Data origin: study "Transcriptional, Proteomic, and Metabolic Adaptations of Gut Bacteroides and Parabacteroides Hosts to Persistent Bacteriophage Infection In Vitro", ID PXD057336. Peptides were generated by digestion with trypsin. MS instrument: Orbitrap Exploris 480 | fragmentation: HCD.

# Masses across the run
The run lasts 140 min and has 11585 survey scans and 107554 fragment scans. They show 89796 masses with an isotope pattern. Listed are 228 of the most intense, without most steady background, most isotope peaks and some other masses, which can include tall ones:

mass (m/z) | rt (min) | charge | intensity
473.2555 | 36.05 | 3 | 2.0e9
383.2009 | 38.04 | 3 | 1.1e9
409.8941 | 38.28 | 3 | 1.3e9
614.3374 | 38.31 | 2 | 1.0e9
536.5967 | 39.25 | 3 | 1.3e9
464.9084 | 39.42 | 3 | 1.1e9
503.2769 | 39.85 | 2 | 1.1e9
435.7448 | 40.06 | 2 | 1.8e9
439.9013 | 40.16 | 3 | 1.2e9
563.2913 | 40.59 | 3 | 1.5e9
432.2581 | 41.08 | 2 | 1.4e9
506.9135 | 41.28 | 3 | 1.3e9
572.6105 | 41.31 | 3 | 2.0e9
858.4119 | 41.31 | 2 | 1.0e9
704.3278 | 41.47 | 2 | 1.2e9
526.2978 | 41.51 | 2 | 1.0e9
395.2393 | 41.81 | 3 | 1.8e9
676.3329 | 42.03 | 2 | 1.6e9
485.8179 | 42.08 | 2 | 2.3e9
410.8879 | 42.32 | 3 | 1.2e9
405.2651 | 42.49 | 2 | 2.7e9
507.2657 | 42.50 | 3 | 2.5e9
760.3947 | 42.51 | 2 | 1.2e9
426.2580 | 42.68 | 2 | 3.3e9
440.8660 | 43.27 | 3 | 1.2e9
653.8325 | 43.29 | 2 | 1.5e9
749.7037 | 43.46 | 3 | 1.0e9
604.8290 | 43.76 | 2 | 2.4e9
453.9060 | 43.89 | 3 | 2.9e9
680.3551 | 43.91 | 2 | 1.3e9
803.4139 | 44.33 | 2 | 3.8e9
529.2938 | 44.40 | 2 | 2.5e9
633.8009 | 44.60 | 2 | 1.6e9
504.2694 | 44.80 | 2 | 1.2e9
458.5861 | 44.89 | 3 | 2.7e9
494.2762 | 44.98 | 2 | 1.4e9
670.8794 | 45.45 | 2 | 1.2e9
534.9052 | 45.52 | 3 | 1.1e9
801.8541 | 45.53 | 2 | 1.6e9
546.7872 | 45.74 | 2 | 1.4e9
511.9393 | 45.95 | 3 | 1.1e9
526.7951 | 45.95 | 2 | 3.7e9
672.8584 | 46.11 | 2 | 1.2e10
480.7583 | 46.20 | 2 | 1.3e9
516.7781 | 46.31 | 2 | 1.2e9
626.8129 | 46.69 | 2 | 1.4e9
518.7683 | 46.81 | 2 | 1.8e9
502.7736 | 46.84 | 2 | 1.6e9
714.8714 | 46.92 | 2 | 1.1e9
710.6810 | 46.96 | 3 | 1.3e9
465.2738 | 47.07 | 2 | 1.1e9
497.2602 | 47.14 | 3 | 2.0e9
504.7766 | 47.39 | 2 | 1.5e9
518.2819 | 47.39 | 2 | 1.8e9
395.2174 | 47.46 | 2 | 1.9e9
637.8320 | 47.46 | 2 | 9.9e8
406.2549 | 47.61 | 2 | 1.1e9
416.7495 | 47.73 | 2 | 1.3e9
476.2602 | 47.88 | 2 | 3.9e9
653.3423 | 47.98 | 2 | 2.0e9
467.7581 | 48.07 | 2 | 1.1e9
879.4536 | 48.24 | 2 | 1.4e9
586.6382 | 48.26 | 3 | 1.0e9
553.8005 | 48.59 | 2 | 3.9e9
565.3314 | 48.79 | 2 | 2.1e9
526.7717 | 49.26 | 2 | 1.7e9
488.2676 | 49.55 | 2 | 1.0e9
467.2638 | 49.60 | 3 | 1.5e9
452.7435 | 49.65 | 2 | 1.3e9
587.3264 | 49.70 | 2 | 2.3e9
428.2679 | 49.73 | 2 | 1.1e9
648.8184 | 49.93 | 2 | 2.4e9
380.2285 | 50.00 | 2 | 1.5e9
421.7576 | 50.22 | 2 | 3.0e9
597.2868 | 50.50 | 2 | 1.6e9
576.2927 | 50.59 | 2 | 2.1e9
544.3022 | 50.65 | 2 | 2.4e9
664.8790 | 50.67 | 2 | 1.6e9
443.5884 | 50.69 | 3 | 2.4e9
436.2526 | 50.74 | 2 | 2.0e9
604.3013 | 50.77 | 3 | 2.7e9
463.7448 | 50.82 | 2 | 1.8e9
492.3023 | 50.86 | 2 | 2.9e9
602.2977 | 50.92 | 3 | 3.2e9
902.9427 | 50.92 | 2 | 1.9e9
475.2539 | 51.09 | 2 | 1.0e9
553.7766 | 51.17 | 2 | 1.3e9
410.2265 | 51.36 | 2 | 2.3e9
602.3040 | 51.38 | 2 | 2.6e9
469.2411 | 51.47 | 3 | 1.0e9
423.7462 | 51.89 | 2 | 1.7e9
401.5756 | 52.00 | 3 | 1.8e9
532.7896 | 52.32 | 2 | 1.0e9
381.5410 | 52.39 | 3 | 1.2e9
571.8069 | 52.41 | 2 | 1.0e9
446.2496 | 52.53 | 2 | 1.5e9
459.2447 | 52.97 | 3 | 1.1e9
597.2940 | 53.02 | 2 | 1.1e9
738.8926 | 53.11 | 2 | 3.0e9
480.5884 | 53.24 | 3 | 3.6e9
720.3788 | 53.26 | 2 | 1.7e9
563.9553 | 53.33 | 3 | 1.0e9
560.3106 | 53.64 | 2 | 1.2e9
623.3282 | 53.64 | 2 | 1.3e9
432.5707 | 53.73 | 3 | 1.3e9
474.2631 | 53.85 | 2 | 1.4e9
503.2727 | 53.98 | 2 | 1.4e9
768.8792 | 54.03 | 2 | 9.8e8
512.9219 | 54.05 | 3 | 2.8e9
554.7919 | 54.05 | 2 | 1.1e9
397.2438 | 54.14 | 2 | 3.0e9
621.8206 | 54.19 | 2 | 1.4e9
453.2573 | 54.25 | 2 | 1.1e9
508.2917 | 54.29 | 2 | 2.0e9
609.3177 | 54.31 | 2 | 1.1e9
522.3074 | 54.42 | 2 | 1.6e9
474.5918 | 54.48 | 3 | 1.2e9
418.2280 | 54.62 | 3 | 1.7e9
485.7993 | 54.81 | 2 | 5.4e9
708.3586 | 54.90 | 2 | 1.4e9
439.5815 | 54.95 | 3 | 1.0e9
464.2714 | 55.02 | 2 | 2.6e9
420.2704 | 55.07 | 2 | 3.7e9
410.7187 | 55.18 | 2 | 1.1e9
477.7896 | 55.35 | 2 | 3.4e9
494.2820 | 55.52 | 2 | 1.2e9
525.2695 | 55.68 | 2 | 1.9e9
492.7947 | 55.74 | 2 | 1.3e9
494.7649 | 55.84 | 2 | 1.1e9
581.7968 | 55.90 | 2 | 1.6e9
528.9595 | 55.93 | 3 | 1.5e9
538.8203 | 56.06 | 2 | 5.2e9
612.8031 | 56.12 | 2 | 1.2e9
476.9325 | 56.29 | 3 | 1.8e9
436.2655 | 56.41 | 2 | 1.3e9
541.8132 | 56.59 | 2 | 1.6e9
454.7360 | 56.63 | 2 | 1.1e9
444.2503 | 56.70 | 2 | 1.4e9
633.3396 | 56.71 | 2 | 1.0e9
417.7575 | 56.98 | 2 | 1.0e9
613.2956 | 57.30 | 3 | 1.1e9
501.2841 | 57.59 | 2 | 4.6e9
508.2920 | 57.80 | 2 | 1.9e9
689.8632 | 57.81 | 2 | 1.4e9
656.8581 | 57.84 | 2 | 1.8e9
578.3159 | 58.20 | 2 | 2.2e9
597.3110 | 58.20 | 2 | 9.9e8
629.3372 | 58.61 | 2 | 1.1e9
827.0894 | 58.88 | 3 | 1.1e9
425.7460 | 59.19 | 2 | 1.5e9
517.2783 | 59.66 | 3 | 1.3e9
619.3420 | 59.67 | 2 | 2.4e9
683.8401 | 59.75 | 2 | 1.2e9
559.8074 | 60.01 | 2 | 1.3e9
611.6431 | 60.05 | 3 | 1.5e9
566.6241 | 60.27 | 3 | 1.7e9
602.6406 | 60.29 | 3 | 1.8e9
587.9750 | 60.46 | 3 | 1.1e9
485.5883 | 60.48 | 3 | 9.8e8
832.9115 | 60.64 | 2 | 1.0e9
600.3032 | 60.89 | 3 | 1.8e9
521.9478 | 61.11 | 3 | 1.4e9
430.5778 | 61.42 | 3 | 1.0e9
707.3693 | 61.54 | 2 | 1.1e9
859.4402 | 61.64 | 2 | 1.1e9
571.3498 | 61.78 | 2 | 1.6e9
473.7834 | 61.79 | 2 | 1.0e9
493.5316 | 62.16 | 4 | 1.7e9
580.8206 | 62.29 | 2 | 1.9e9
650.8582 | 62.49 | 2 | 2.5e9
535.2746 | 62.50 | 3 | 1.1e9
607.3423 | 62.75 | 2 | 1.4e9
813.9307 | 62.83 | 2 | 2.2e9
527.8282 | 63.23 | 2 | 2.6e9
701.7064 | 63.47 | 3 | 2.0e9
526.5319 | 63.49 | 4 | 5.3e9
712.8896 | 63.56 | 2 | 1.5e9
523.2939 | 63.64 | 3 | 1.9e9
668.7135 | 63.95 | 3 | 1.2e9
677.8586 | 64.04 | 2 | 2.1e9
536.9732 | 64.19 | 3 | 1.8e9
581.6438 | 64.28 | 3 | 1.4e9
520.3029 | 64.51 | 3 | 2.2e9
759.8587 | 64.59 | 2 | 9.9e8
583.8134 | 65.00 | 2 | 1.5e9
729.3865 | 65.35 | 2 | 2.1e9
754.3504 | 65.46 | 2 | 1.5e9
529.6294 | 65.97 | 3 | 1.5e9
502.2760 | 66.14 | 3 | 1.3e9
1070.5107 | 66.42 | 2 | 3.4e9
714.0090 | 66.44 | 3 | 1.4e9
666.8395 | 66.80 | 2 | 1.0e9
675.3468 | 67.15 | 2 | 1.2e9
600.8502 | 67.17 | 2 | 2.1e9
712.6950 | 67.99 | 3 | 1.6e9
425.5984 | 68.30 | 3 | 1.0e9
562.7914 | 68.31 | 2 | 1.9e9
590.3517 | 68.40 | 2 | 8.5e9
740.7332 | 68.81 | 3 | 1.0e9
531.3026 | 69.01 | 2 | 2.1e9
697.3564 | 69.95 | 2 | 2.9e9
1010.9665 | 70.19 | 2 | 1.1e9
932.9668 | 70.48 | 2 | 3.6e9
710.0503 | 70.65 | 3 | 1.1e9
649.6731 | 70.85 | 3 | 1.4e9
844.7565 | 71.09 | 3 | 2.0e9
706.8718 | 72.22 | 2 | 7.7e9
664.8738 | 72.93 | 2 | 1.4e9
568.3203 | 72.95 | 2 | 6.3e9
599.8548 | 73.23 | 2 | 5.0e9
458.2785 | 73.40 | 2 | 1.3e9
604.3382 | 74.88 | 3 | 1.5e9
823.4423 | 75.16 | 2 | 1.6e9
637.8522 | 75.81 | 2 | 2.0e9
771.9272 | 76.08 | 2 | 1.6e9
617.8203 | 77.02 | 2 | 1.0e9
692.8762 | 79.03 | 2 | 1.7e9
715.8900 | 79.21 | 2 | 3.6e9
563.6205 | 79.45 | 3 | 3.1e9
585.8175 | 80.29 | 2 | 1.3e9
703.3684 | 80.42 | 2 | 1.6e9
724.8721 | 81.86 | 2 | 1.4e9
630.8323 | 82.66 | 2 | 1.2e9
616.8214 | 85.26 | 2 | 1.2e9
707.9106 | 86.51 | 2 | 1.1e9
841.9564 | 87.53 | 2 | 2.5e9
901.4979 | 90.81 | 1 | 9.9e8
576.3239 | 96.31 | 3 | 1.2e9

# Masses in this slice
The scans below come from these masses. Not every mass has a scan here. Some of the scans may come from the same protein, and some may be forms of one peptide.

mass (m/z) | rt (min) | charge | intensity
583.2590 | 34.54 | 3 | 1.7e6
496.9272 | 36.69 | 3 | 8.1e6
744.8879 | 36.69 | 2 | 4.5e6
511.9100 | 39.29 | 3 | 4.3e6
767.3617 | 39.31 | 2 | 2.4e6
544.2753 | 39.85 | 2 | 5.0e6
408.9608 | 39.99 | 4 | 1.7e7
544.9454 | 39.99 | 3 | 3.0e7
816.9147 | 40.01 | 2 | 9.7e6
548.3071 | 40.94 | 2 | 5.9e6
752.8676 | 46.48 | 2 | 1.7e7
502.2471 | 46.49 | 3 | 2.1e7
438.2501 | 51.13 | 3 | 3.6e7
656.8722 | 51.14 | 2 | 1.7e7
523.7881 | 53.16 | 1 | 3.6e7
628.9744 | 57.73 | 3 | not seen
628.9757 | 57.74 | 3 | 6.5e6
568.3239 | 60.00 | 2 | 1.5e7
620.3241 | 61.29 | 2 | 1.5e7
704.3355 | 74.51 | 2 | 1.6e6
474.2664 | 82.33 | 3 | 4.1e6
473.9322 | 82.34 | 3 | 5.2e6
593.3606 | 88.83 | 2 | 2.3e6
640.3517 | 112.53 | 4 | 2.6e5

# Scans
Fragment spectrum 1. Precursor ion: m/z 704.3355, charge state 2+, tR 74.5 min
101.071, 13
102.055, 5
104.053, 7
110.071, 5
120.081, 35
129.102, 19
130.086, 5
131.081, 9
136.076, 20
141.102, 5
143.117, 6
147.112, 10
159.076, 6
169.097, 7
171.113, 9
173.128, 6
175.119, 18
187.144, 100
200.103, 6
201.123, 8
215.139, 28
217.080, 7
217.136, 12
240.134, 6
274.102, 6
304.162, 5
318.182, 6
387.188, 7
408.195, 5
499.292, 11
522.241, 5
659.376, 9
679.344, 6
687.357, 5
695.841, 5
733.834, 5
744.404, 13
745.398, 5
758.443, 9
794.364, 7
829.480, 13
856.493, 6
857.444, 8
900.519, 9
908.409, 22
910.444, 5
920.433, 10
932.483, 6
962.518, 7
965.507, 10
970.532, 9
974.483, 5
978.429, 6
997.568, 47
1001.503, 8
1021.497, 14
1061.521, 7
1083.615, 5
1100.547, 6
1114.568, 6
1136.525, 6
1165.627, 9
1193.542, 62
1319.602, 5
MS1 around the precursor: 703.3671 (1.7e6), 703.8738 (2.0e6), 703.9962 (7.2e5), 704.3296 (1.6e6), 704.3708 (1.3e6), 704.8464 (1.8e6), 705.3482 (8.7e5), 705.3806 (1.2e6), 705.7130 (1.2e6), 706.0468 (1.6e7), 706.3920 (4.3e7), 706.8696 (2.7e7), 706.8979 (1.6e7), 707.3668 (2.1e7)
Proposed peptide: TIGDINDDFIER
Confidence: probable
Other candidates: none
Protein: Chromosome partition protein Smc (smc_3, A0A6N2XDR7, Bacteroides intestinalis)
Interpreted peaks:
- E immonium, 102.055
- F immonium, 120.081
- int IG-CO, 143.117
- int IG, 171.113
- y1, 175.119
- a2, 187.144
- b2, 215.139
- y2, 304.162
- b4, 387.188
- y5, 679.344
- y6, 794.364
- y7, 908.409
- y8, 1021.497
- y9, 1136.525
- y10, 1193.542

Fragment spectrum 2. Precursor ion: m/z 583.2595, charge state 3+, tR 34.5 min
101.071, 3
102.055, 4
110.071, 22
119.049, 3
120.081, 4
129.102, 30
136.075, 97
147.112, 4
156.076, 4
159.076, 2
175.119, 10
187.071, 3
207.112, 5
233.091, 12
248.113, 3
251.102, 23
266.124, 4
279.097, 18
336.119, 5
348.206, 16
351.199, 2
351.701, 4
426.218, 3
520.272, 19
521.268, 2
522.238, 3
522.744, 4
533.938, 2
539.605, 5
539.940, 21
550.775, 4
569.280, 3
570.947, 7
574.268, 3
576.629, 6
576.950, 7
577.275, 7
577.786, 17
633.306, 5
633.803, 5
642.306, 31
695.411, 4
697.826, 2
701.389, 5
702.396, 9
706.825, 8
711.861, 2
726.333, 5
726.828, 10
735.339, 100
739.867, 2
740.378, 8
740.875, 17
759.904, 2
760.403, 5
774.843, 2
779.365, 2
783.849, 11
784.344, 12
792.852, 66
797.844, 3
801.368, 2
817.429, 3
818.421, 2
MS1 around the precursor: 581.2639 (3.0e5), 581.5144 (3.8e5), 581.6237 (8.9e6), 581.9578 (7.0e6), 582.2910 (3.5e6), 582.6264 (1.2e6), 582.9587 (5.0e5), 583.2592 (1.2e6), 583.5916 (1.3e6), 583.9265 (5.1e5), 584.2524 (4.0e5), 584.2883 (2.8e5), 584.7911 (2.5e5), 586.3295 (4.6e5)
Proposed peptide: YDGEEDTQDLRHNR
Confidence: confident
Other candidates: none
Protein: RagB/SusD family nutrient uptake outer membrane protein (DWW10_08160, A0A412YDT1, Bacteroides intestinalis)
Interpreted peaks:
- Q immonium, 101.071
- E immonium, 102.055
- H immonium, 110.071
- Y immonium, 136.075
- int GE-CO, 159.076
- y1, 175.119
- int GE, 187.071
- a2, 251.102
- b2, 279.097
- b3, 336.119
- y5^2+, 348.206
- y3, 426.218
- y8^2+, 520.272
- y9^2+, 577.786
- y10-H2O^2+, 633.306
- y10-H2O^2+ 13C, 633.803
- y10^2+, 642.306
- y5, 695.411
- y11-H2O^2+, 697.826
- y11^2+, 706.825
- y12-H2O^2+, 726.333
- y12-NH3^2+, 726.828
- y12^2+, 735.339
- y13-H2O^2+, 783.849
- y13-NH3^2+, 784.344
- y13^2+, 792.852

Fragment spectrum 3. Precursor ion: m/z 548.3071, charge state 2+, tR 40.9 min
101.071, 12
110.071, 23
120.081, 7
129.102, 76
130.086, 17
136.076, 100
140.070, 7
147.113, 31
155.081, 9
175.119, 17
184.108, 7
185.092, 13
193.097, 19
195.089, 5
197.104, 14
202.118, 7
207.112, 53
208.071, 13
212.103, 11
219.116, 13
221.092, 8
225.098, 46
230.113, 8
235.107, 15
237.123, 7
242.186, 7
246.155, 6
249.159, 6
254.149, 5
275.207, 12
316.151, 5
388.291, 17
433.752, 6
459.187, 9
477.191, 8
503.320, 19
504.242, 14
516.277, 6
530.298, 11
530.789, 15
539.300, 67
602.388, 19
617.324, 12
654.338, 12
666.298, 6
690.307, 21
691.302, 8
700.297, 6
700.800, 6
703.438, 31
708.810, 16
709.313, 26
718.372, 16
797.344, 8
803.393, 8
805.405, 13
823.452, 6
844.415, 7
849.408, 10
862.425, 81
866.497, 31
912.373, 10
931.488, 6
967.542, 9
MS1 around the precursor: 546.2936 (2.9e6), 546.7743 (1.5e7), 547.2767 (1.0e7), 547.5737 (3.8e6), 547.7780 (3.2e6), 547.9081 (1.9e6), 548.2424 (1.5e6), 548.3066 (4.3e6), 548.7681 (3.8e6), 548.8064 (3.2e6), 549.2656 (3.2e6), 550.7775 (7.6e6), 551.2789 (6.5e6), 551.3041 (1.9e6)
Proposed peptide: QTYTVDLKK
Confidence: confident
Other candidates: none
Protein: NigD-like protein (BILFYP9_05119, A0A6N2XKL8, Bacteroides intestinalis)
Interpreted peaks:
- a1, 101.071
- y1-H2O, 129.102
- y1-NH3, 130.086
- Y immonium, 136.076
- y1, 147.113
- a2, 202.118
- b2-H2O, 212.103
- b2, 230.113
- int LK, 242.186
- y2, 275.207
- int TVD, 316.151
- y3, 388.291
- y7^2+, 433.752
- y4, 503.320
- precursor-H2O^2+, 539.300
- y5, 602.388
- b6-H2O, 690.307
- y6, 703.438
- b7-H2O, 803.393
- y7, 866.497
- b8-H2O, 931.488
- y8, 967.542
Probable co-eluting peptide: AYGSTIEEAR/2 at m/z 548.77, with y1 175.119, b2 235.107, y2 246.155, y4 504.242, y5 617.324, y6 718.372, y7 805.405, y8 862.425

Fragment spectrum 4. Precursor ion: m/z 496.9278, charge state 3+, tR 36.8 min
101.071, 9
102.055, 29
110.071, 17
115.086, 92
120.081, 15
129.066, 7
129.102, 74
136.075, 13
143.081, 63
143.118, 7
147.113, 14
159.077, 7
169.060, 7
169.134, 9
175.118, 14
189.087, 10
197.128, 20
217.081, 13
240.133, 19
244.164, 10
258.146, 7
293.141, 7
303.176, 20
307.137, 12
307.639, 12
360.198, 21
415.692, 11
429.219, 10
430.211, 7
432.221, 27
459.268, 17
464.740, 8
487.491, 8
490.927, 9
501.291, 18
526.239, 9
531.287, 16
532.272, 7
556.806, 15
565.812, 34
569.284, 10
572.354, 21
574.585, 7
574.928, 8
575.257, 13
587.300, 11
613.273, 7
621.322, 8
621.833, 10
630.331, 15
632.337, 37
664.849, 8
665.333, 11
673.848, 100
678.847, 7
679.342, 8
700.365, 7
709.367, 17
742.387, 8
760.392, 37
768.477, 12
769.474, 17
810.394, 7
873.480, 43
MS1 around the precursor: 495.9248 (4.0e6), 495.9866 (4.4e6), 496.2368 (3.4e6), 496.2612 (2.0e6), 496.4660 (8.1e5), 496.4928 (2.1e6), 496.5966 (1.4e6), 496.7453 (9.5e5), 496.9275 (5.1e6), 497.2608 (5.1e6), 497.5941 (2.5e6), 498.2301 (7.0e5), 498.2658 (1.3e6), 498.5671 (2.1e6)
Proposed peptide: AASEEKLQTVEQR
Confidence: confident
Other candidates: none
Protein: Chromosome partition protein Smc (smc_3, A0A6N2XDR7, Bacteroides intestinalis)
Interpreted peaks:
- Q immonium, 101.071
- E immonium, 102.055
- a2, 115.086
- b2, 143.081
- int AS, 159.077
- y1, 175.118
- int SE-CO, 189.087
- int SE, 217.081
- int EK-H2O, 240.133
- int EK, 258.146
- y2, 303.176
- b8^2+, 429.219
- y3, 432.221
- precursor-H2O^3+, 490.927
- y8^2+, 501.291
- y4, 531.287
- y9-H2O^2+, 556.806
- y9^2+, 565.812
- y10-H2O^2+, 621.322
- y10^2+, 630.331
- y5, 632.337
- y11-H2O^2+, 664.849
- y11-NH3^2+, 665.333
- y11^2+, 673.848
- y12-H2O^2+, 700.365
- y12^2+, 709.367
- y6-H2O, 742.387
- y6, 760.392
- y7, 873.480

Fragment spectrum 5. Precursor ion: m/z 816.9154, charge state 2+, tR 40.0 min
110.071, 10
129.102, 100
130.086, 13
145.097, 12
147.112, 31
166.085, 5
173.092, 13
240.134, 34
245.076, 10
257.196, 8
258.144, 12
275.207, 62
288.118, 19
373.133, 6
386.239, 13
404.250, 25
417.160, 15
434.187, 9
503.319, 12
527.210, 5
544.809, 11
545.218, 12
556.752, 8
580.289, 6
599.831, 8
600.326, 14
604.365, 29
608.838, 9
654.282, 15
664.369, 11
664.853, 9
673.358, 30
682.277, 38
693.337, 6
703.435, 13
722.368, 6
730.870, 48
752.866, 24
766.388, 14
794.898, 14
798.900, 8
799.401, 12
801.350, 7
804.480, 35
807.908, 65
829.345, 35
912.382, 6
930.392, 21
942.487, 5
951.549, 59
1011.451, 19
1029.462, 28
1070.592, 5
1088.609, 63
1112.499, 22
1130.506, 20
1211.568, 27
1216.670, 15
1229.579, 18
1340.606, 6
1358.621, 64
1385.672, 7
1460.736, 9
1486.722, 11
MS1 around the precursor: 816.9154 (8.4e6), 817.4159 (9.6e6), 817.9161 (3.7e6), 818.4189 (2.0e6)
Proposed peptide: TADEQHFTVTVEKK
Confidence: confident
Other candidates: none
Protein: Ribosome maturation factor RimP (rimP, A0A3E4IQB2, Bacteroides intestinalis)
Interpreted peaks:
- H immonium, 110.071
- y1-H2O, 129.102
- y1-NH3, 130.086
- a2, 145.097
- y1, 147.112
- b2, 173.092
- int EK-H2O, 240.134
- int DE, 245.076
- y2-H2O, 257.196
- int EK, 258.144
- y2, 275.207
- b3, 288.118
- int DEQ, 373.133
- y3-H2O, 386.239
- y3, 404.250
- b4, 417.160
- y4, 503.319
- b5-H2O, 527.210
- y9^2+, 544.809
- b5, 545.218
- b10-H2O^2+, 556.752
- y10-H2O^2+, 599.831
- y10-NH3^2+, 600.326
- y5, 604.365
- y10^2+, 608.838
- a6, 654.282
- y11^2+, 673.358
- b6, 682.277
- y6, 703.435
- y12^2+, 730.870
- y13^2+, 766.388
- a7, 801.350
- y7, 804.480
- precursor-H2O^2+, 807.908
- b7, 829.345
- b8-H2O, 912.382
- b8, 930.392
- y8, 951.549
- b9-H2O, 1011.451
- b9, 1029.462
- y9-H2O, 1070.592
- y9, 1088.609
- b10-H2O, 1112.499
- b10, 1130.506
- b11-H2O, 1211.568
- y10, 1216.670
- b11, 1229.579
- b12-H2O, 1340.606
- b12, 1358.621
- y12, 1460.736
- b13, 1486.722

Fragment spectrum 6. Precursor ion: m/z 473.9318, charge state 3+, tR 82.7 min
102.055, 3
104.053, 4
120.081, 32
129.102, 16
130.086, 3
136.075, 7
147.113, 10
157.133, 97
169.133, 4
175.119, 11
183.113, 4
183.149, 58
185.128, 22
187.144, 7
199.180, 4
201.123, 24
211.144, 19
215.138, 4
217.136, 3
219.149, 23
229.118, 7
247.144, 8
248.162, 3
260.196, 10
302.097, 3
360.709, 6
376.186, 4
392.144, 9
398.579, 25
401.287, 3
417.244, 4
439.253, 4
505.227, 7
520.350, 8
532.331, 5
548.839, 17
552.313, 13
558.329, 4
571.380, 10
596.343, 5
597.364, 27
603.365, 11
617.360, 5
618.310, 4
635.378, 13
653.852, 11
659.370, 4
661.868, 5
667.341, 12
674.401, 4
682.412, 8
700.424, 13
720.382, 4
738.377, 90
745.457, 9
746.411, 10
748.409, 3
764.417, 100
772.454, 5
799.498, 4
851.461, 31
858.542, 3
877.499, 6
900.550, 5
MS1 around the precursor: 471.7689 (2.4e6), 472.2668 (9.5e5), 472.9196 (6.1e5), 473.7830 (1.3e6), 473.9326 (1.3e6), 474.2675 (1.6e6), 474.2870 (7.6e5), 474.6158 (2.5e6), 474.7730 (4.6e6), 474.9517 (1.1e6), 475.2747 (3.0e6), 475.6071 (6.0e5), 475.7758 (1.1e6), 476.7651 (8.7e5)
Proposed peptide: LDADFIKDTIIR
Confidence: probable
Other candidates: none
Protein: Chromosome partition protein Smc (smc_3, A0A6N2XDR7, Bacteroides intestinalis)
Interpreted peaks:
- F immonium, 120.081
- y1, 175.119
- a2, 201.123
- b2, 229.118
- y3, 401.287
- y9-NH3^2+, 552.313
- y10^2+, 596.343
- y5, 617.360
- y11^2+, 653.852
- y6, 745.457
- y7, 858.542
Probable co-eluting peptide: VGIGHGNLAAMLLR/3 at m/z 474.61, with y4 532.331, y5 603.365, y6 674.401, b8 748.409

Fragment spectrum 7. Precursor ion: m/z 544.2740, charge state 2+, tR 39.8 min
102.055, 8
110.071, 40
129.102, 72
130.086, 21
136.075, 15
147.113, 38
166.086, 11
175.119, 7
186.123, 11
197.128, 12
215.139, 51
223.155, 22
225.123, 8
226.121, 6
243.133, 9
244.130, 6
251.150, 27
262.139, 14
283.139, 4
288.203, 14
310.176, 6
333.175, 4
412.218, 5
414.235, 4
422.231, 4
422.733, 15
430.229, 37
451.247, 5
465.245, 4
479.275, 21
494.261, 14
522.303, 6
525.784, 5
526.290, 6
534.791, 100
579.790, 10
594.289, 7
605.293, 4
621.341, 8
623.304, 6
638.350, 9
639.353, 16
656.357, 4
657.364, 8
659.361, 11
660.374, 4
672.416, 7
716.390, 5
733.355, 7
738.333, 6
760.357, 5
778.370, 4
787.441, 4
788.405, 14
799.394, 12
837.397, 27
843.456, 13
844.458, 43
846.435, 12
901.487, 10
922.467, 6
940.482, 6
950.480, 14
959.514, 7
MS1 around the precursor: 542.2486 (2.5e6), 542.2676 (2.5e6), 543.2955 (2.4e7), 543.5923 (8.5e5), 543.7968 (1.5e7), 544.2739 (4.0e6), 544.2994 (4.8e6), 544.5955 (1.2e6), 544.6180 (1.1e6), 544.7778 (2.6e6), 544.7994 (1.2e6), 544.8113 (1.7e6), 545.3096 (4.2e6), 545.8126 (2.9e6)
Proposed peptide: HLVDEPSYK
Confidence: confident
Other candidates: none
Protein: Outer membrane protein assembly factor BamA (bamA_1, A0A6N2SKY1, Bacteroides intestinalis)
Interpreted peaks:
- E immonium, 102.055
- H immonium, 110.071
- y1-H2O, 129.102
- y1-NH3, 130.086
- Y immonium, 136.075
- y1, 147.113
- a2, 223.155
- b2, 251.150
- y2, 310.176
- b4, 465.245
- y4, 494.261
- b5, 594.289
- y5-H2O, 605.293
- y5, 623.304
- y6, 738.333
- b7-H2O, 760.357
- b7, 778.370
- y7, 837.397
- y8, 950.480
Probable co-eluting peptide: ELGDKLPADK/2 at m/z 543.29, with b2 243.133, y2 262.139, y3 333.175, y4 430.229, b6 656.357, y8 843.456

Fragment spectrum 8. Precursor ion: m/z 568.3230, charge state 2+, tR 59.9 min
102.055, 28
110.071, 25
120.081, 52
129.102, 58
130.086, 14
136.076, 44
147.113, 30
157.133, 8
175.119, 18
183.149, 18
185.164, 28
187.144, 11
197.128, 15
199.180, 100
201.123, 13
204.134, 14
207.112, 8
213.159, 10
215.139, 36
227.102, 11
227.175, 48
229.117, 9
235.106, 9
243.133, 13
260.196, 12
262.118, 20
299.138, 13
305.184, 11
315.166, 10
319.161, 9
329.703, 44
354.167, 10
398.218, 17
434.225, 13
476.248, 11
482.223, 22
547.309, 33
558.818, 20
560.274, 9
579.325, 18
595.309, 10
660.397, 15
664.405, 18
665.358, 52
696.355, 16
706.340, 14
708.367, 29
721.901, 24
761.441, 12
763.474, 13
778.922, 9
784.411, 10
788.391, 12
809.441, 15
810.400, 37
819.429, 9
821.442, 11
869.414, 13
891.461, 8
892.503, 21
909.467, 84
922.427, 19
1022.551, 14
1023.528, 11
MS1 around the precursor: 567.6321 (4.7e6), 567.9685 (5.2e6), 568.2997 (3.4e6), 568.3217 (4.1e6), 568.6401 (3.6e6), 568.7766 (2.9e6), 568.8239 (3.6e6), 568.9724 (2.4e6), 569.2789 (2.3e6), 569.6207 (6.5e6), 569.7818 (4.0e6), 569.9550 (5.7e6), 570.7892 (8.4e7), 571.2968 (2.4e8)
Proposed peptide: IIVNTIYDGK
Confidence: confident
Other candidates: none
Protein: NigD-like protein (BILFYP9_05119, A0A6N2XKL8, Bacteroides intestinalis)
Interpreted peaks:
- y1-H2O, 129.102
- y1-NH3, 130.086
- Y immonium, 136.076
- y1, 147.113
- a2, 199.180
- y2, 204.134
- b2, 227.175
- int VNT, 315.166
- y3, 319.161
- y4, 482.223
- y5, 595.309
- y6, 696.355
- y7, 810.400
- y8-H2O, 891.461
- y8, 909.467
- y9, 1022.551
Probable co-eluting peptide: LFHPSTGEATLIEGTK/3 at m/z 567.63, with y3 305.184, b3 398.218, y4 434.225, y5 547.309, y6 660.397, y7 761.441, b8 869.414

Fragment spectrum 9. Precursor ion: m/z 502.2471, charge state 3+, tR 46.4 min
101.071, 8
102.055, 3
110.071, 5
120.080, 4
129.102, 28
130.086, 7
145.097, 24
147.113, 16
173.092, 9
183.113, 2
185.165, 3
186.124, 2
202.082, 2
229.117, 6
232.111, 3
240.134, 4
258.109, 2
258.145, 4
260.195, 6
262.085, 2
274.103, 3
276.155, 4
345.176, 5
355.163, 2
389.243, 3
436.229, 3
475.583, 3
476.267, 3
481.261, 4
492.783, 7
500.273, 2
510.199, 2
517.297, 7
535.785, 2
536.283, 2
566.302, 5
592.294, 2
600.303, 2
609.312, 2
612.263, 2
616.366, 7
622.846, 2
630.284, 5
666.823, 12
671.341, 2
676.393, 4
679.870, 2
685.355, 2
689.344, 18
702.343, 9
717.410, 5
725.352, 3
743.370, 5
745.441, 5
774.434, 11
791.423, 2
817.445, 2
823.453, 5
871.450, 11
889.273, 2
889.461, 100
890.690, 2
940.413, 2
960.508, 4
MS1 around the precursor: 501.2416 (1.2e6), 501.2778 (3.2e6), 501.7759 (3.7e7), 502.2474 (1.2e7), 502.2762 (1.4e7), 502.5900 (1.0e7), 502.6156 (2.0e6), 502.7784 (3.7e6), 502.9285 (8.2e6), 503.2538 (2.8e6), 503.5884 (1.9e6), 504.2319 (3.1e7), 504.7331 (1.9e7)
Against scan 5, the neutral mass is about 128.10 Da lighter. Shared peaks include scan 5's b2 and y1. Moved by the same mass: scan 5's y3 to 276.155 (y2 here), y5 to 476.267 (y4 here), y7 to 676.393 (y6 here), y8 to 823.453 (y7 here), y9 to 960.508 (y8 here).
Proposed peptide: TADEQHFTVTVEK
Confidence: confident
Other candidates: none
Protein: Ribosome maturation factor RimP (rimP, A0A3E4IQB2, Bacteroides intestinalis)
Interpreted peaks:
- Q immonium, 101.071
- E immonium, 102.055
- H immonium, 110.071
- F immonium, 120.080
- y1-H2O, 129.102
- y1-NH3, 130.086
- a2, 145.097
- y1, 147.113
- b2, 173.092
- y2-H2O, 258.145
- y2, 276.155
- y4, 476.267
- y9-H2O^2+, 535.785
- y9-NH3^2+, 536.283
- y10-H2O^2+, 600.303
- y10^2+, 609.312
- y11^2+, 666.823
- y6, 676.393
- y12^2+, 702.343
- y7, 823.453
- y8, 960.508

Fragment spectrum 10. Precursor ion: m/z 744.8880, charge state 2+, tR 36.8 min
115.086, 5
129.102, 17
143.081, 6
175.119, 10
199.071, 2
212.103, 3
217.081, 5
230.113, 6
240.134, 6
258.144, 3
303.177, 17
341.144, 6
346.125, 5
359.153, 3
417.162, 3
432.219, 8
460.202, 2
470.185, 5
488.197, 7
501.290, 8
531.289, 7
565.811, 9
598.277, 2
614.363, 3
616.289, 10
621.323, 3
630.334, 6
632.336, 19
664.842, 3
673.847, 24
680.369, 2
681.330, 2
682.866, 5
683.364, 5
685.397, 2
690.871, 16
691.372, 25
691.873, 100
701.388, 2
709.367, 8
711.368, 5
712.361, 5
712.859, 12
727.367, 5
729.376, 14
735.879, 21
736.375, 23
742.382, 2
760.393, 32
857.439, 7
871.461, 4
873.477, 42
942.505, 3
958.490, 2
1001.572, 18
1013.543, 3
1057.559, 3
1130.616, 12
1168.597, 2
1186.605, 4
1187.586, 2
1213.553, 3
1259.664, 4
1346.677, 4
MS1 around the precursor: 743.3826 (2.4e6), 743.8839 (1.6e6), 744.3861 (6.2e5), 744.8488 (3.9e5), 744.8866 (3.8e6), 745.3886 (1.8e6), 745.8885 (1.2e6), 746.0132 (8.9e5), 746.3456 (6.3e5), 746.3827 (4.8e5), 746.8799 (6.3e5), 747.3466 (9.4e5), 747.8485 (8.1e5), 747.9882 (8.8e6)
The same neutral mass as scan 4, at another charge and at about the same time. The peaks in common include that scan's y5, y6, y7, y8^2+, y9^2+, y10^2+, y11^2+ and y12^2+.
Proposed peptide: AASEEKLQTVEQR
Confidence: confident
Other candidates: none
Protein: Chromosome partition protein Smc (smc_3, A0A6N2XDR7, Bacteroides intestinalis)
Interpreted peaks:
- a2, 115.086
- b2, 143.081
- y1, 175.119
- int SE-H2O, 199.071
- b3-H2O, 212.103
- int SE, 217.081
- b3, 230.113
- int EK-H2O, 240.134
- int EK, 258.144
- y2, 303.177
- b4-H2O, 341.144
- int SEE, 346.125
- b4, 359.153
- int ASEE, 417.162
- y3, 432.219
- a5, 460.202
- b5-H2O, 470.185
- b5, 488.197
- y8^2+, 501.290
- y4, 531.289
- y9^2+, 565.811
- b6-H2O, 598.277
- b6, 616.289
- y10-H2O^2+, 621.323
- y10^2+, 630.334
- y5, 632.336
- y11-H2O^2+, 664.842
- y11^2+, 673.847
- y12^2+, 709.367
- b7-H2O, 711.368
- b7, 729.376
- precursor-H2O^2+, 735.879
- precursor-NH3^2+, 736.375
- y6-H2O, 742.382
- y6, 760.393
- b8, 857.439
- y7, 873.477
- b9, 958.490
- y8, 1001.572
- b10, 1057.559
- y9, 1130.616
- y10, 1259.664
- y11, 1346.677

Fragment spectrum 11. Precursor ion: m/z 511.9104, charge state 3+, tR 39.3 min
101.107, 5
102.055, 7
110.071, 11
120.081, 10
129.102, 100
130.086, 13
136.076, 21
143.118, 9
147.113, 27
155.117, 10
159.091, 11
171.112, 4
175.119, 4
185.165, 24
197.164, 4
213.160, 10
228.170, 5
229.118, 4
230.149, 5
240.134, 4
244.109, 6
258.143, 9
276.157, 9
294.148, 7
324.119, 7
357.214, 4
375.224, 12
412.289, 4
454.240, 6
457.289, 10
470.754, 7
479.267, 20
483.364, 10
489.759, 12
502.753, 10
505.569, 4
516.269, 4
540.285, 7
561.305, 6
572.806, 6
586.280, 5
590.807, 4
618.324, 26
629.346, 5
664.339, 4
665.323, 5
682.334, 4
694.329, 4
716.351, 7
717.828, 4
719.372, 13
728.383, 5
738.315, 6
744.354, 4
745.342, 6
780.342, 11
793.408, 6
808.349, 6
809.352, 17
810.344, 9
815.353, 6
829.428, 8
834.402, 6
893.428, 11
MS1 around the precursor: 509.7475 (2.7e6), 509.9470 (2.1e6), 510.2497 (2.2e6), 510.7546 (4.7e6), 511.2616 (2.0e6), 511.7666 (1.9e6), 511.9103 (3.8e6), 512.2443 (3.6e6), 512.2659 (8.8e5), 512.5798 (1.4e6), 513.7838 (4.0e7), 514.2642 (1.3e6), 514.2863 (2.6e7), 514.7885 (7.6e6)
Proposed peptide: VKENDNDTGWVEK
Confidence: confident
Other candidates: none
Protein: Chromosome partition protein Smc (smc_3, A0A6N2XDR7, Bacteroides intestinalis)
Interpreted peaks:
- K immonium, 101.107
- E immonium, 102.055
- y1-H2O, 129.102
- y1-NH3, 130.086
- y1, 147.113
- W immonium, 159.091
- b2, 228.170
- y2-H2O, 258.143
- y2, 276.157
- b3, 357.214
- y3, 375.224
- y4, 561.305
- b5, 586.280
- y5, 618.324
- y12^2+, 717.828
- y6, 719.372
- b7, 815.353
- y7, 834.402

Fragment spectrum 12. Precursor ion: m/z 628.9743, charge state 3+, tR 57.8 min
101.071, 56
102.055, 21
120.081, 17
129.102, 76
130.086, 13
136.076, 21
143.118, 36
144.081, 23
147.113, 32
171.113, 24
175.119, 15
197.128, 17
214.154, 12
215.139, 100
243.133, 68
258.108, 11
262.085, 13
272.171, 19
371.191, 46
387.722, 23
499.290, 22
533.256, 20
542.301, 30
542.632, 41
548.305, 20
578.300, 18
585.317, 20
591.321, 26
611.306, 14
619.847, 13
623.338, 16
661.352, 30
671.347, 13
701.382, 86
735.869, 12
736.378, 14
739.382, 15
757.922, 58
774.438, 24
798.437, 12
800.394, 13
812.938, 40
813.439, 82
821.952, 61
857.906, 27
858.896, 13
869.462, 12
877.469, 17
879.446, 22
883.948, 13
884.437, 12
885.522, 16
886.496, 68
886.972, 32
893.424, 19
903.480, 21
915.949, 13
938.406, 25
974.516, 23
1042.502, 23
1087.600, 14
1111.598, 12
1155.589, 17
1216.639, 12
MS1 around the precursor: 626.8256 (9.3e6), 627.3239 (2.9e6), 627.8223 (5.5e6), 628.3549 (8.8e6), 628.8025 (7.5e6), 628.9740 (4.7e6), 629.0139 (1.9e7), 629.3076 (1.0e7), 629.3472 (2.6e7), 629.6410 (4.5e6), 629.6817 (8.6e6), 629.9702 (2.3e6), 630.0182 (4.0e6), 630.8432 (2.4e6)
Proposed peptide: VADEESVLYNHELNPR
Confidence: confident
Other candidates: none
Protein: Chromosome partition protein Smc (smc_3, A0A6N2XDR7, Bacteroides intestinalis)
Interpreted peaks:
- E immonium, 102.055
- Y immonium, 136.076
- a2, 143.118
- b2, 171.113
- y1, 175.119
- y2, 272.171
- y9^2+, 578.300
- y11^2+, 671.347
- y12^2+, 735.869
- y13^2+, 800.394
- y14^2+, 857.906
- y7, 879.446
- y15^2+, 893.424
- y8, 1042.502
- y9, 1155.589
Probable co-eluting peptide: LEQIGKELAELKEQEK/3 at m/z 629.01, with y1 147.113, b2 243.133, b3 371.191, y4 533.256, y5 661.352, y6 774.438, b7 798.437, y7 903.480, y8 974.516, y9 1087.600, b10 1111.598, y10 1216.639

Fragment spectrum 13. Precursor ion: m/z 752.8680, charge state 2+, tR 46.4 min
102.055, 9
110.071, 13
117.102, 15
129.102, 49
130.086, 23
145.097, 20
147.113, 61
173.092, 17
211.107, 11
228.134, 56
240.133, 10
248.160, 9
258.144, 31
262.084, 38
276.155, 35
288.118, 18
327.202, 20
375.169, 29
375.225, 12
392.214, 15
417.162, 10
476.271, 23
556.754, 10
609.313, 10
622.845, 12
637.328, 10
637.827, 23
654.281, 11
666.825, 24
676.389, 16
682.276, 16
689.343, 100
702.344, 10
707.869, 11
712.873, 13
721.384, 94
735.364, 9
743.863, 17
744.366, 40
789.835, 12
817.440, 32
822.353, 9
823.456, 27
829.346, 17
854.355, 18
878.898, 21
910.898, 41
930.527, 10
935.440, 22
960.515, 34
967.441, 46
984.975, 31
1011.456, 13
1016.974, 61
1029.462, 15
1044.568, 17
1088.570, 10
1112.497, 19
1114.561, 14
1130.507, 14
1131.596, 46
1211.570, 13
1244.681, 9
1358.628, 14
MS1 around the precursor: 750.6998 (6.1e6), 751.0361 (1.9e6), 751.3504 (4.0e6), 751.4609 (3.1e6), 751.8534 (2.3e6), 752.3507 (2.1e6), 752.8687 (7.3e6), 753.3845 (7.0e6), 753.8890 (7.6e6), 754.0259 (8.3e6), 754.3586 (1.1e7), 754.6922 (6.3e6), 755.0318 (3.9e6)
The same neutral mass as scan 9, in a different charge state and at about the same time. The peaks in common include that scan's y2, y4, y6, y7, y8, y10^2+, y11^2+ and y12^2+.
Proposed peptide: TADEQHFTVTVEK
Confidence: confident
Other candidates: none
Protein: Ribosome maturation factor RimP (rimP, A0A3E4IQB2, Bacteroides intestinalis)
Interpreted peaks:
- E immonium, 102.055
- H immonium, 110.071
- y1-H2O, 129.102
- y1-NH3, 130.086
- a2, 145.097
- y1, 147.113
- b2, 173.092
- y2-H2O, 258.144
- y2, 276.155
- b3, 288.118
- y3, 375.225
- b4, 417.162
- y4, 476.271
- b10-H2O^2+, 556.754
- y10^2+, 609.313
- a6, 654.281
- y11^2+, 666.825
- y6, 676.389
- b6, 682.276
- y12^2+, 702.344
- precursor-H2O^2+, 743.863
- y7, 823.456
- b7, 829.346
- y8, 960.515
- b9-H2O, 1011.456
- b9, 1029.462
- y9, 1088.570
- b10-H2O, 1112.497
- b10, 1130.507
- b11-H2O, 1211.570
- b12, 1358.628
Probable co-eluting peptide: M(ox)NLSNLKPAEGSTK/2 at m/z 753.39, with y2 248.160, b2 262.084, b3 375.169, y4 392.214, y7 689.343, y8 817.440, y9 930.527, y10 1044.568, b10 1114.561, y11 1131.596, y12 1244.681

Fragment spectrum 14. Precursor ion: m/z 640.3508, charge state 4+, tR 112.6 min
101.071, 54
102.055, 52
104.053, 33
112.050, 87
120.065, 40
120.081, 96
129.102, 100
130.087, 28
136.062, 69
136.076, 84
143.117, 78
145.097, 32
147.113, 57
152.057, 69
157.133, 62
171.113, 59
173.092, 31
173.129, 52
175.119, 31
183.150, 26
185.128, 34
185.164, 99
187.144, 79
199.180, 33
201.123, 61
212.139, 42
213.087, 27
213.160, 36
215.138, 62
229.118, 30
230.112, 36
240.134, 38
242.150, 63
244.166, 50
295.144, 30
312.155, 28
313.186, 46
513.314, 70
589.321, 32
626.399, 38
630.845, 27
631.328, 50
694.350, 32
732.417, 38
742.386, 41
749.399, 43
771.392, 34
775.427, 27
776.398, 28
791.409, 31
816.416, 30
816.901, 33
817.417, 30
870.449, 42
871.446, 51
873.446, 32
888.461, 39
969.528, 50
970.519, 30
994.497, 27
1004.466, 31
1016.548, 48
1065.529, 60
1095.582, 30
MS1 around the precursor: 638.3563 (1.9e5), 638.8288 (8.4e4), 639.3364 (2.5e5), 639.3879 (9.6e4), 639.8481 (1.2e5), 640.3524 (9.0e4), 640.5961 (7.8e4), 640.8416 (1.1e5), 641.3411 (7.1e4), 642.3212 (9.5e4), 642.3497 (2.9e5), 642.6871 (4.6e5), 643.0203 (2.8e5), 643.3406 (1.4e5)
Proposed peptide: not identified

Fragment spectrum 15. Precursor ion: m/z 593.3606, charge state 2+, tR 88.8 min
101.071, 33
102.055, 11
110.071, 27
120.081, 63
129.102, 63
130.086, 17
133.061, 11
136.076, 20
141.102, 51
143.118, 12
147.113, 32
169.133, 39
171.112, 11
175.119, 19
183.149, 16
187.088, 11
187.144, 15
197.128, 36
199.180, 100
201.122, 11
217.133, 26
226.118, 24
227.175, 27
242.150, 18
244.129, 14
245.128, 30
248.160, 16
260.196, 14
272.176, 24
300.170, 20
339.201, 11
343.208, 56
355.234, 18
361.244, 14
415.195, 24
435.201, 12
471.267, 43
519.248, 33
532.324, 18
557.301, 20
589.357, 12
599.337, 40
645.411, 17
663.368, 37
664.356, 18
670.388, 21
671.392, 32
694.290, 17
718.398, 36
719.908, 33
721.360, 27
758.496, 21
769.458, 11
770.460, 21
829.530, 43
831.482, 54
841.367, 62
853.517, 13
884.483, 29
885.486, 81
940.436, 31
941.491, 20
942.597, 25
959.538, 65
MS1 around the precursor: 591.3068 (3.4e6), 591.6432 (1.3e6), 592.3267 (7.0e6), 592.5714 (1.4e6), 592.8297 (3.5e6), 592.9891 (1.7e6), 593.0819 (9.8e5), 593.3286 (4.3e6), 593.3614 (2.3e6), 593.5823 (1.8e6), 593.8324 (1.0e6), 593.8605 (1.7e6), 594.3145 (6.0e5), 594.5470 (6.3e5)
Proposed peptide: LIQIEDILTK
Confidence: confident
Other candidates: none
Protein: NigD-like protein (BILFYP9_05119, A0A6N2XKL8, Bacteroides intestinalis)
Interpreted peaks:
- Q immonium, 101.071
- E immonium, 102.055
- y1-H2O, 129.102
- y1-NH3, 130.086
- y1, 147.113
- a2, 199.180
- b2, 227.175
- y2, 248.160
- b3, 355.234
- y3, 361.244
- y8-H2O^2+, 471.267
- y5, 589.357
- y6, 718.398
- y7, 831.482
- y8, 959.538
Probable co-eluting peptide: LWDVLVDPAR/2 at m/z 592.33, with y1 175.119, b2 300.170, y3 343.208, b3 415.195, y5 557.301, y6 670.388, y7 769.458, y8 884.483

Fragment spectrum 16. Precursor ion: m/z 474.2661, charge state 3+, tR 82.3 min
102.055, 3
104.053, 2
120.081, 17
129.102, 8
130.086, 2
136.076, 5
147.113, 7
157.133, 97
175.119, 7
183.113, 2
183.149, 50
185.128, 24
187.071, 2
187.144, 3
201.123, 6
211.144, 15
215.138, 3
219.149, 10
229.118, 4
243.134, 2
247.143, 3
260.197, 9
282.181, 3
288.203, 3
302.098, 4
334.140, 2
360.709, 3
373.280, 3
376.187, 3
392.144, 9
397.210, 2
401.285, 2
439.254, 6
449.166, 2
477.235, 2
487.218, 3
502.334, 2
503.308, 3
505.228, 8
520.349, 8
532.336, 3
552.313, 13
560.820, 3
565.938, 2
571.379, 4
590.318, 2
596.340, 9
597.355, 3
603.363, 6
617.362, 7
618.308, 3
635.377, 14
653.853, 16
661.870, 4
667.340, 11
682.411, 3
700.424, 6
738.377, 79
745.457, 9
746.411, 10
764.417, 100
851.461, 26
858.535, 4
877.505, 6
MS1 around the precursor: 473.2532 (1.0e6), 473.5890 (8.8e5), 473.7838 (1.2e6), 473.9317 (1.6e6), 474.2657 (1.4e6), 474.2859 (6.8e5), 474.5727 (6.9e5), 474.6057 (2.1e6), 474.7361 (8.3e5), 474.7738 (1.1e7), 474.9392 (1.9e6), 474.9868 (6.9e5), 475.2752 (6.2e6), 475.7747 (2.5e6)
Proposed peptide: LDADFIKDTIIR at M+1
Confidence: confident
Other candidates: none
Protein: Chromosome partition protein Smc (smc_3, A0A6N2XDR7, Bacteroides intestinalis)
Interpreted peaks:
- F immonium, 120.081
- y1, 175.119
- a2, 201.123
- b2, 229.118
- y2, 288.203
- y3, 401.285
- y4, 502.334
- y8^2+, 503.308
- y9-NH3^2+, 552.313
- y9^2+, 560.820
- y10^2+, 596.340
- y5, 617.362
- y11^2+, 653.853
- y6, 745.457
- y7, 858.535

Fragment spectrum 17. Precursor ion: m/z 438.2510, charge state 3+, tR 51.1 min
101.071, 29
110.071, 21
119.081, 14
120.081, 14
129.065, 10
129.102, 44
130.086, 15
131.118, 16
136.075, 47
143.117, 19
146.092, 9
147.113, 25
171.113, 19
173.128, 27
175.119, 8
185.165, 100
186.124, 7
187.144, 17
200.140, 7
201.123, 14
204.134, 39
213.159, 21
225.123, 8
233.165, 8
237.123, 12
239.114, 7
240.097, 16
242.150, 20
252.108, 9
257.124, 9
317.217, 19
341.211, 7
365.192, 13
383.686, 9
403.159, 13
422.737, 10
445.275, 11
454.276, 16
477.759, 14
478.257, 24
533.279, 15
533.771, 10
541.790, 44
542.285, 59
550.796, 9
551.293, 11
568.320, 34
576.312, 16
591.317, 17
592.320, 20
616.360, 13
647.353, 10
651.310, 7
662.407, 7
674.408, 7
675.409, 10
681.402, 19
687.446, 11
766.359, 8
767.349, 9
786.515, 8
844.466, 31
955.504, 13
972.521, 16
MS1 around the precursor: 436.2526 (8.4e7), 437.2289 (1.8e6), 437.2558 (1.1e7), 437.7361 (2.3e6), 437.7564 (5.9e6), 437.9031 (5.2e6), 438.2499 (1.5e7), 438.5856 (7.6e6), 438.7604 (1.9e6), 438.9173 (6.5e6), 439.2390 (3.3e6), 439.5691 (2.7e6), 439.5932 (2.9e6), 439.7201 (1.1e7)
Proposed peptide: VLQQYINHIGK
Confidence: confident
Other candidates: none
Protein: Ribosome maturation factor RimP (rimP, A0A3E4IQB2, Bacteroides intestinalis)
Interpreted peaks:
- Q immonium, 101.071
- H immonium, 110.071
- y1-H2O, 129.102
- y1-NH3, 130.086
- Y immonium, 136.075
- int IG-CO, 143.117
- y1, 147.113
- int IG, 171.113
- a2, 185.165
- y2-H2O, 186.124
- y2, 204.134
- b2, 213.159
- int LQ, 242.150
- int NH, 252.108
- int QQ, 257.124
- y3, 317.217
- int INH, 365.192
- y7^2+, 422.737
- y4, 454.276
- y8-NH3^2+, 478.257
- y9-NH3^2+, 542.285
- y9^2+, 550.796
- y5-NH3, 551.293
- y5, 568.320
- y6, 681.402
- y7, 844.466
- y8-NH3, 955.504
- y8, 972.521

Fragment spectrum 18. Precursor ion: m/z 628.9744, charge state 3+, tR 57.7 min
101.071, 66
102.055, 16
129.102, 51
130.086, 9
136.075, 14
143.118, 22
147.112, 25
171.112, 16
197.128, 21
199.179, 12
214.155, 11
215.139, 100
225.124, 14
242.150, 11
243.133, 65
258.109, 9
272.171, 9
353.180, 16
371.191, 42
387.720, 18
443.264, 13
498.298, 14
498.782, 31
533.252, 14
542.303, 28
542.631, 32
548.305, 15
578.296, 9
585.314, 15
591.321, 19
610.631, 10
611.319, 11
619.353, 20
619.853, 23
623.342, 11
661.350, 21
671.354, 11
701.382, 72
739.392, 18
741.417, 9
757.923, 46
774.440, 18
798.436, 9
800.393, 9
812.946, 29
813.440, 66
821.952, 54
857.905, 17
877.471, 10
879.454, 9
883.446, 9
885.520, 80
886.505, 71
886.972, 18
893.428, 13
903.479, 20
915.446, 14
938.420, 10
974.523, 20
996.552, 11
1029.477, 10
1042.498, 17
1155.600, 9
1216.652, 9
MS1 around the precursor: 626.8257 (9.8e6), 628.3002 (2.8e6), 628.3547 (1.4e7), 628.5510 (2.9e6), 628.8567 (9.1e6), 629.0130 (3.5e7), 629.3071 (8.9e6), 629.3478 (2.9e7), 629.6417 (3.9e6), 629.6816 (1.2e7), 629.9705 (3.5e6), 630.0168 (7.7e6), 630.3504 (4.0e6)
Same precursor as scan 12 and at about the same time. Shared peaks include that scan's y7, y8, y9, y9^2+, y11^2+, y13^2+, y14^2+ and y15^2+.
Proposed peptide: VADEESVLYNHELNPR
Confidence: probable
Other candidates: none
Protein: Chromosome partition protein Smc (smc_3, A0A6N2XDR7, Bacteroides intestinalis)
Interpreted peaks:
- E immonium, 102.055
- Y immonium, 136.075
- a2, 143.118
- b2, 171.112
- y2, 272.171
- y9^2+, 578.296
- y5-NH3, 611.319
- y11^2+, 671.354
- y13^2+, 800.393
- y14^2+, 857.905
- y7, 879.454
- y15^2+, 893.428
- y8, 1042.498
- y9, 1155.600
Probable co-eluting peptide: LEQIGKELAELKEQEK/3 at m/z 629.01, with y1 147.112, b2 243.133, b3 371.191, y5 661.350, y6 774.440, b7 798.436, y7 903.479

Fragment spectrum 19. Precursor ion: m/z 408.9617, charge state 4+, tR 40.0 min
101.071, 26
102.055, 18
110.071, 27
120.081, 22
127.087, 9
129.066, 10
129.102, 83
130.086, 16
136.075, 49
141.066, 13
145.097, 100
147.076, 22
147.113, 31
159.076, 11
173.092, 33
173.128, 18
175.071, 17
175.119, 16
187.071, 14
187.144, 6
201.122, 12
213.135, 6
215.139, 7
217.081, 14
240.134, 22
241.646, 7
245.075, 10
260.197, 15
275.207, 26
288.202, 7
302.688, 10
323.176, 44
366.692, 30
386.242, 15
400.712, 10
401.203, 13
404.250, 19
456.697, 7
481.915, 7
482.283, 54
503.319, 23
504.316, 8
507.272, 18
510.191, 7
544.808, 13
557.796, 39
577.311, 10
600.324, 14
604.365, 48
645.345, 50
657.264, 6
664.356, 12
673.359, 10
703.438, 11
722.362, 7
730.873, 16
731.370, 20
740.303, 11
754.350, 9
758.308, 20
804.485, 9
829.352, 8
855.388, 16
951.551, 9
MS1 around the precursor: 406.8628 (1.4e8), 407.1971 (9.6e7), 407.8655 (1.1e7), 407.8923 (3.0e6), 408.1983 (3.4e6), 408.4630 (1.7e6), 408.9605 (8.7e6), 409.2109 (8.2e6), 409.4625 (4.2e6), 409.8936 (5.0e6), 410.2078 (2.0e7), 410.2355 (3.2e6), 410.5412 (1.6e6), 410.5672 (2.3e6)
Same neutral mass as scan 5, in a different charge state and at about the same time. Shared peaks include that scan's y4, y5, y6, y7, y8, y9^2+, y11^2+ and y12^2+.
Proposed peptide: TADEQHFTVTVEKK
Confidence: confident
Other candidates: none
Protein: Ribosome maturation factor RimP (rimP, A0A3E4IQB2, Bacteroides intestinalis)
Interpreted peaks:
- Q immonium, 101.071
- E immonium, 102.055
- H immonium, 110.071
- F immonium, 120.081
- y1-H2O, 129.102
- y1-NH3, 130.086
- a2, 145.097
- y1, 147.113
- b2, 173.092
- y2, 275.207
- y5^2+, 302.688
- y3-H2O, 386.242
- y3, 404.250
- b8-H2O^2+, 456.697
- y4, 503.319
- int DEQH, 510.191
- y9^2+, 544.808
- y10-NH3^2+, 600.324
- y5, 604.365
- y11-H2O^2+, 664.356
- y11^2+, 673.359
- y6, 703.438
- y12-NH3^2+, 722.362
- y12^2+, 730.873
- y12^2+ 13C, 731.370
- y7, 804.485
- b7, 829.352
- y8, 951.551

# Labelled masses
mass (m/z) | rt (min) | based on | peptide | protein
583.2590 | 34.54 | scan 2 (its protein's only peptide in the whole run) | YDGEEDTQDLRHNR | RagB/SusD family nutrient uptake outer membrane protein (A0A412YDT1) (rests on one peptide)
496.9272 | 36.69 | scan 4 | AASEEKLQTVEQR | Chromosome partition protein Smc (A0A6N2XDR7)
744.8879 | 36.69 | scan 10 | AASEEKLQTVEQR | Chromosome partition protein Smc (A0A6N2XDR7)
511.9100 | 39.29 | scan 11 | VKENDNDTGWVEK | Chromosome partition protein Smc (A0A6N2XDR7)
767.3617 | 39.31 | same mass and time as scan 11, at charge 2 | VKENDNDTGWVEK | Chromosome partition protein Smc (A0A6N2XDR7)
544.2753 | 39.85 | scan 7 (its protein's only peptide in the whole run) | HLVDEPSYK | Outer membrane protein assembly factor BamA (A0A6N2SKY1) (rests on one peptide)
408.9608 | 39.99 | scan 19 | TADEQHFTVTVEKK | rimP
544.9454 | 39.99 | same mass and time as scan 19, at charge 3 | TADEQHFTVTVEKK | rimP
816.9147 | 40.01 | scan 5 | TADEQHFTVTVEKK | rimP
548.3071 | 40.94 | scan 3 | QTYTVDLKK | NigD-like protein (A0A6N2XKL8)
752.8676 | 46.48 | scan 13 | TADEQHFTVTVEK | rimP
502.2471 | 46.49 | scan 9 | TADEQHFTVTVEK | rimP
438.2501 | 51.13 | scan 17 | VLQQYINHIGK | rimP
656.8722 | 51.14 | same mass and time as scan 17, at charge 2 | VLQQYINHIGK | rimP
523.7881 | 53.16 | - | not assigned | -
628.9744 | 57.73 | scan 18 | VADEESVLYNHELNPR | Chromosome partition protein Smc (A0A6N2XDR7)
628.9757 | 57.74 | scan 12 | VADEESVLYNHELNPR | Chromosome partition protein Smc (A0A6N2XDR7)
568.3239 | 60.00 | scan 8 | IIVNTIYDGK | NigD-like protein (A0A6N2XKL8)
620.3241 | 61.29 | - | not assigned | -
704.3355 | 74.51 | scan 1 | TIGDINDDFIER | Chromosome partition protein Smc (A0A6N2XDR7)
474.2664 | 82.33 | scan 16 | LDADFIKDTIIR at M+1 | Chromosome partition protein Smc (A0A6N2XDR7)
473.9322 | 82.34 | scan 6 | LDADFIKDTIIR | Chromosome partition protein Smc (A0A6N2XDR7)
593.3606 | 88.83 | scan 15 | LIQIEDILTK | NigD-like protein (A0A6N2XKL8)
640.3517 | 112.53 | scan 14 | not assigned | -

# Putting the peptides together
- Scans 1, 4, 6, 10, 11, 12, 16 and 18: 5 peptides of Chromosome partition protein Smc (smc_3, A0A6N2XDR7, Bacteroides intestinalis). These scans cover residues 188-199, 428-440, 564-579, 1004-1015 and 1103-1115 of its 1220 residues.
- Scans 3, 8 and 15: 3 peptides of NigD-like protein (BILFYP9_05119, A0A6N2XKL8, Bacteroides intestinalis). These scans cover residues 99-108 and 214-232 of its 232 residues.
- Scans 5, 9, 13, 17 and 19: 3 peptides of Ribosome maturation factor RimP (rimP, A0A3E4IQB2, Bacteroides intestinalis). These scans cover residues 81-91 and 109-122 of its 155 residues.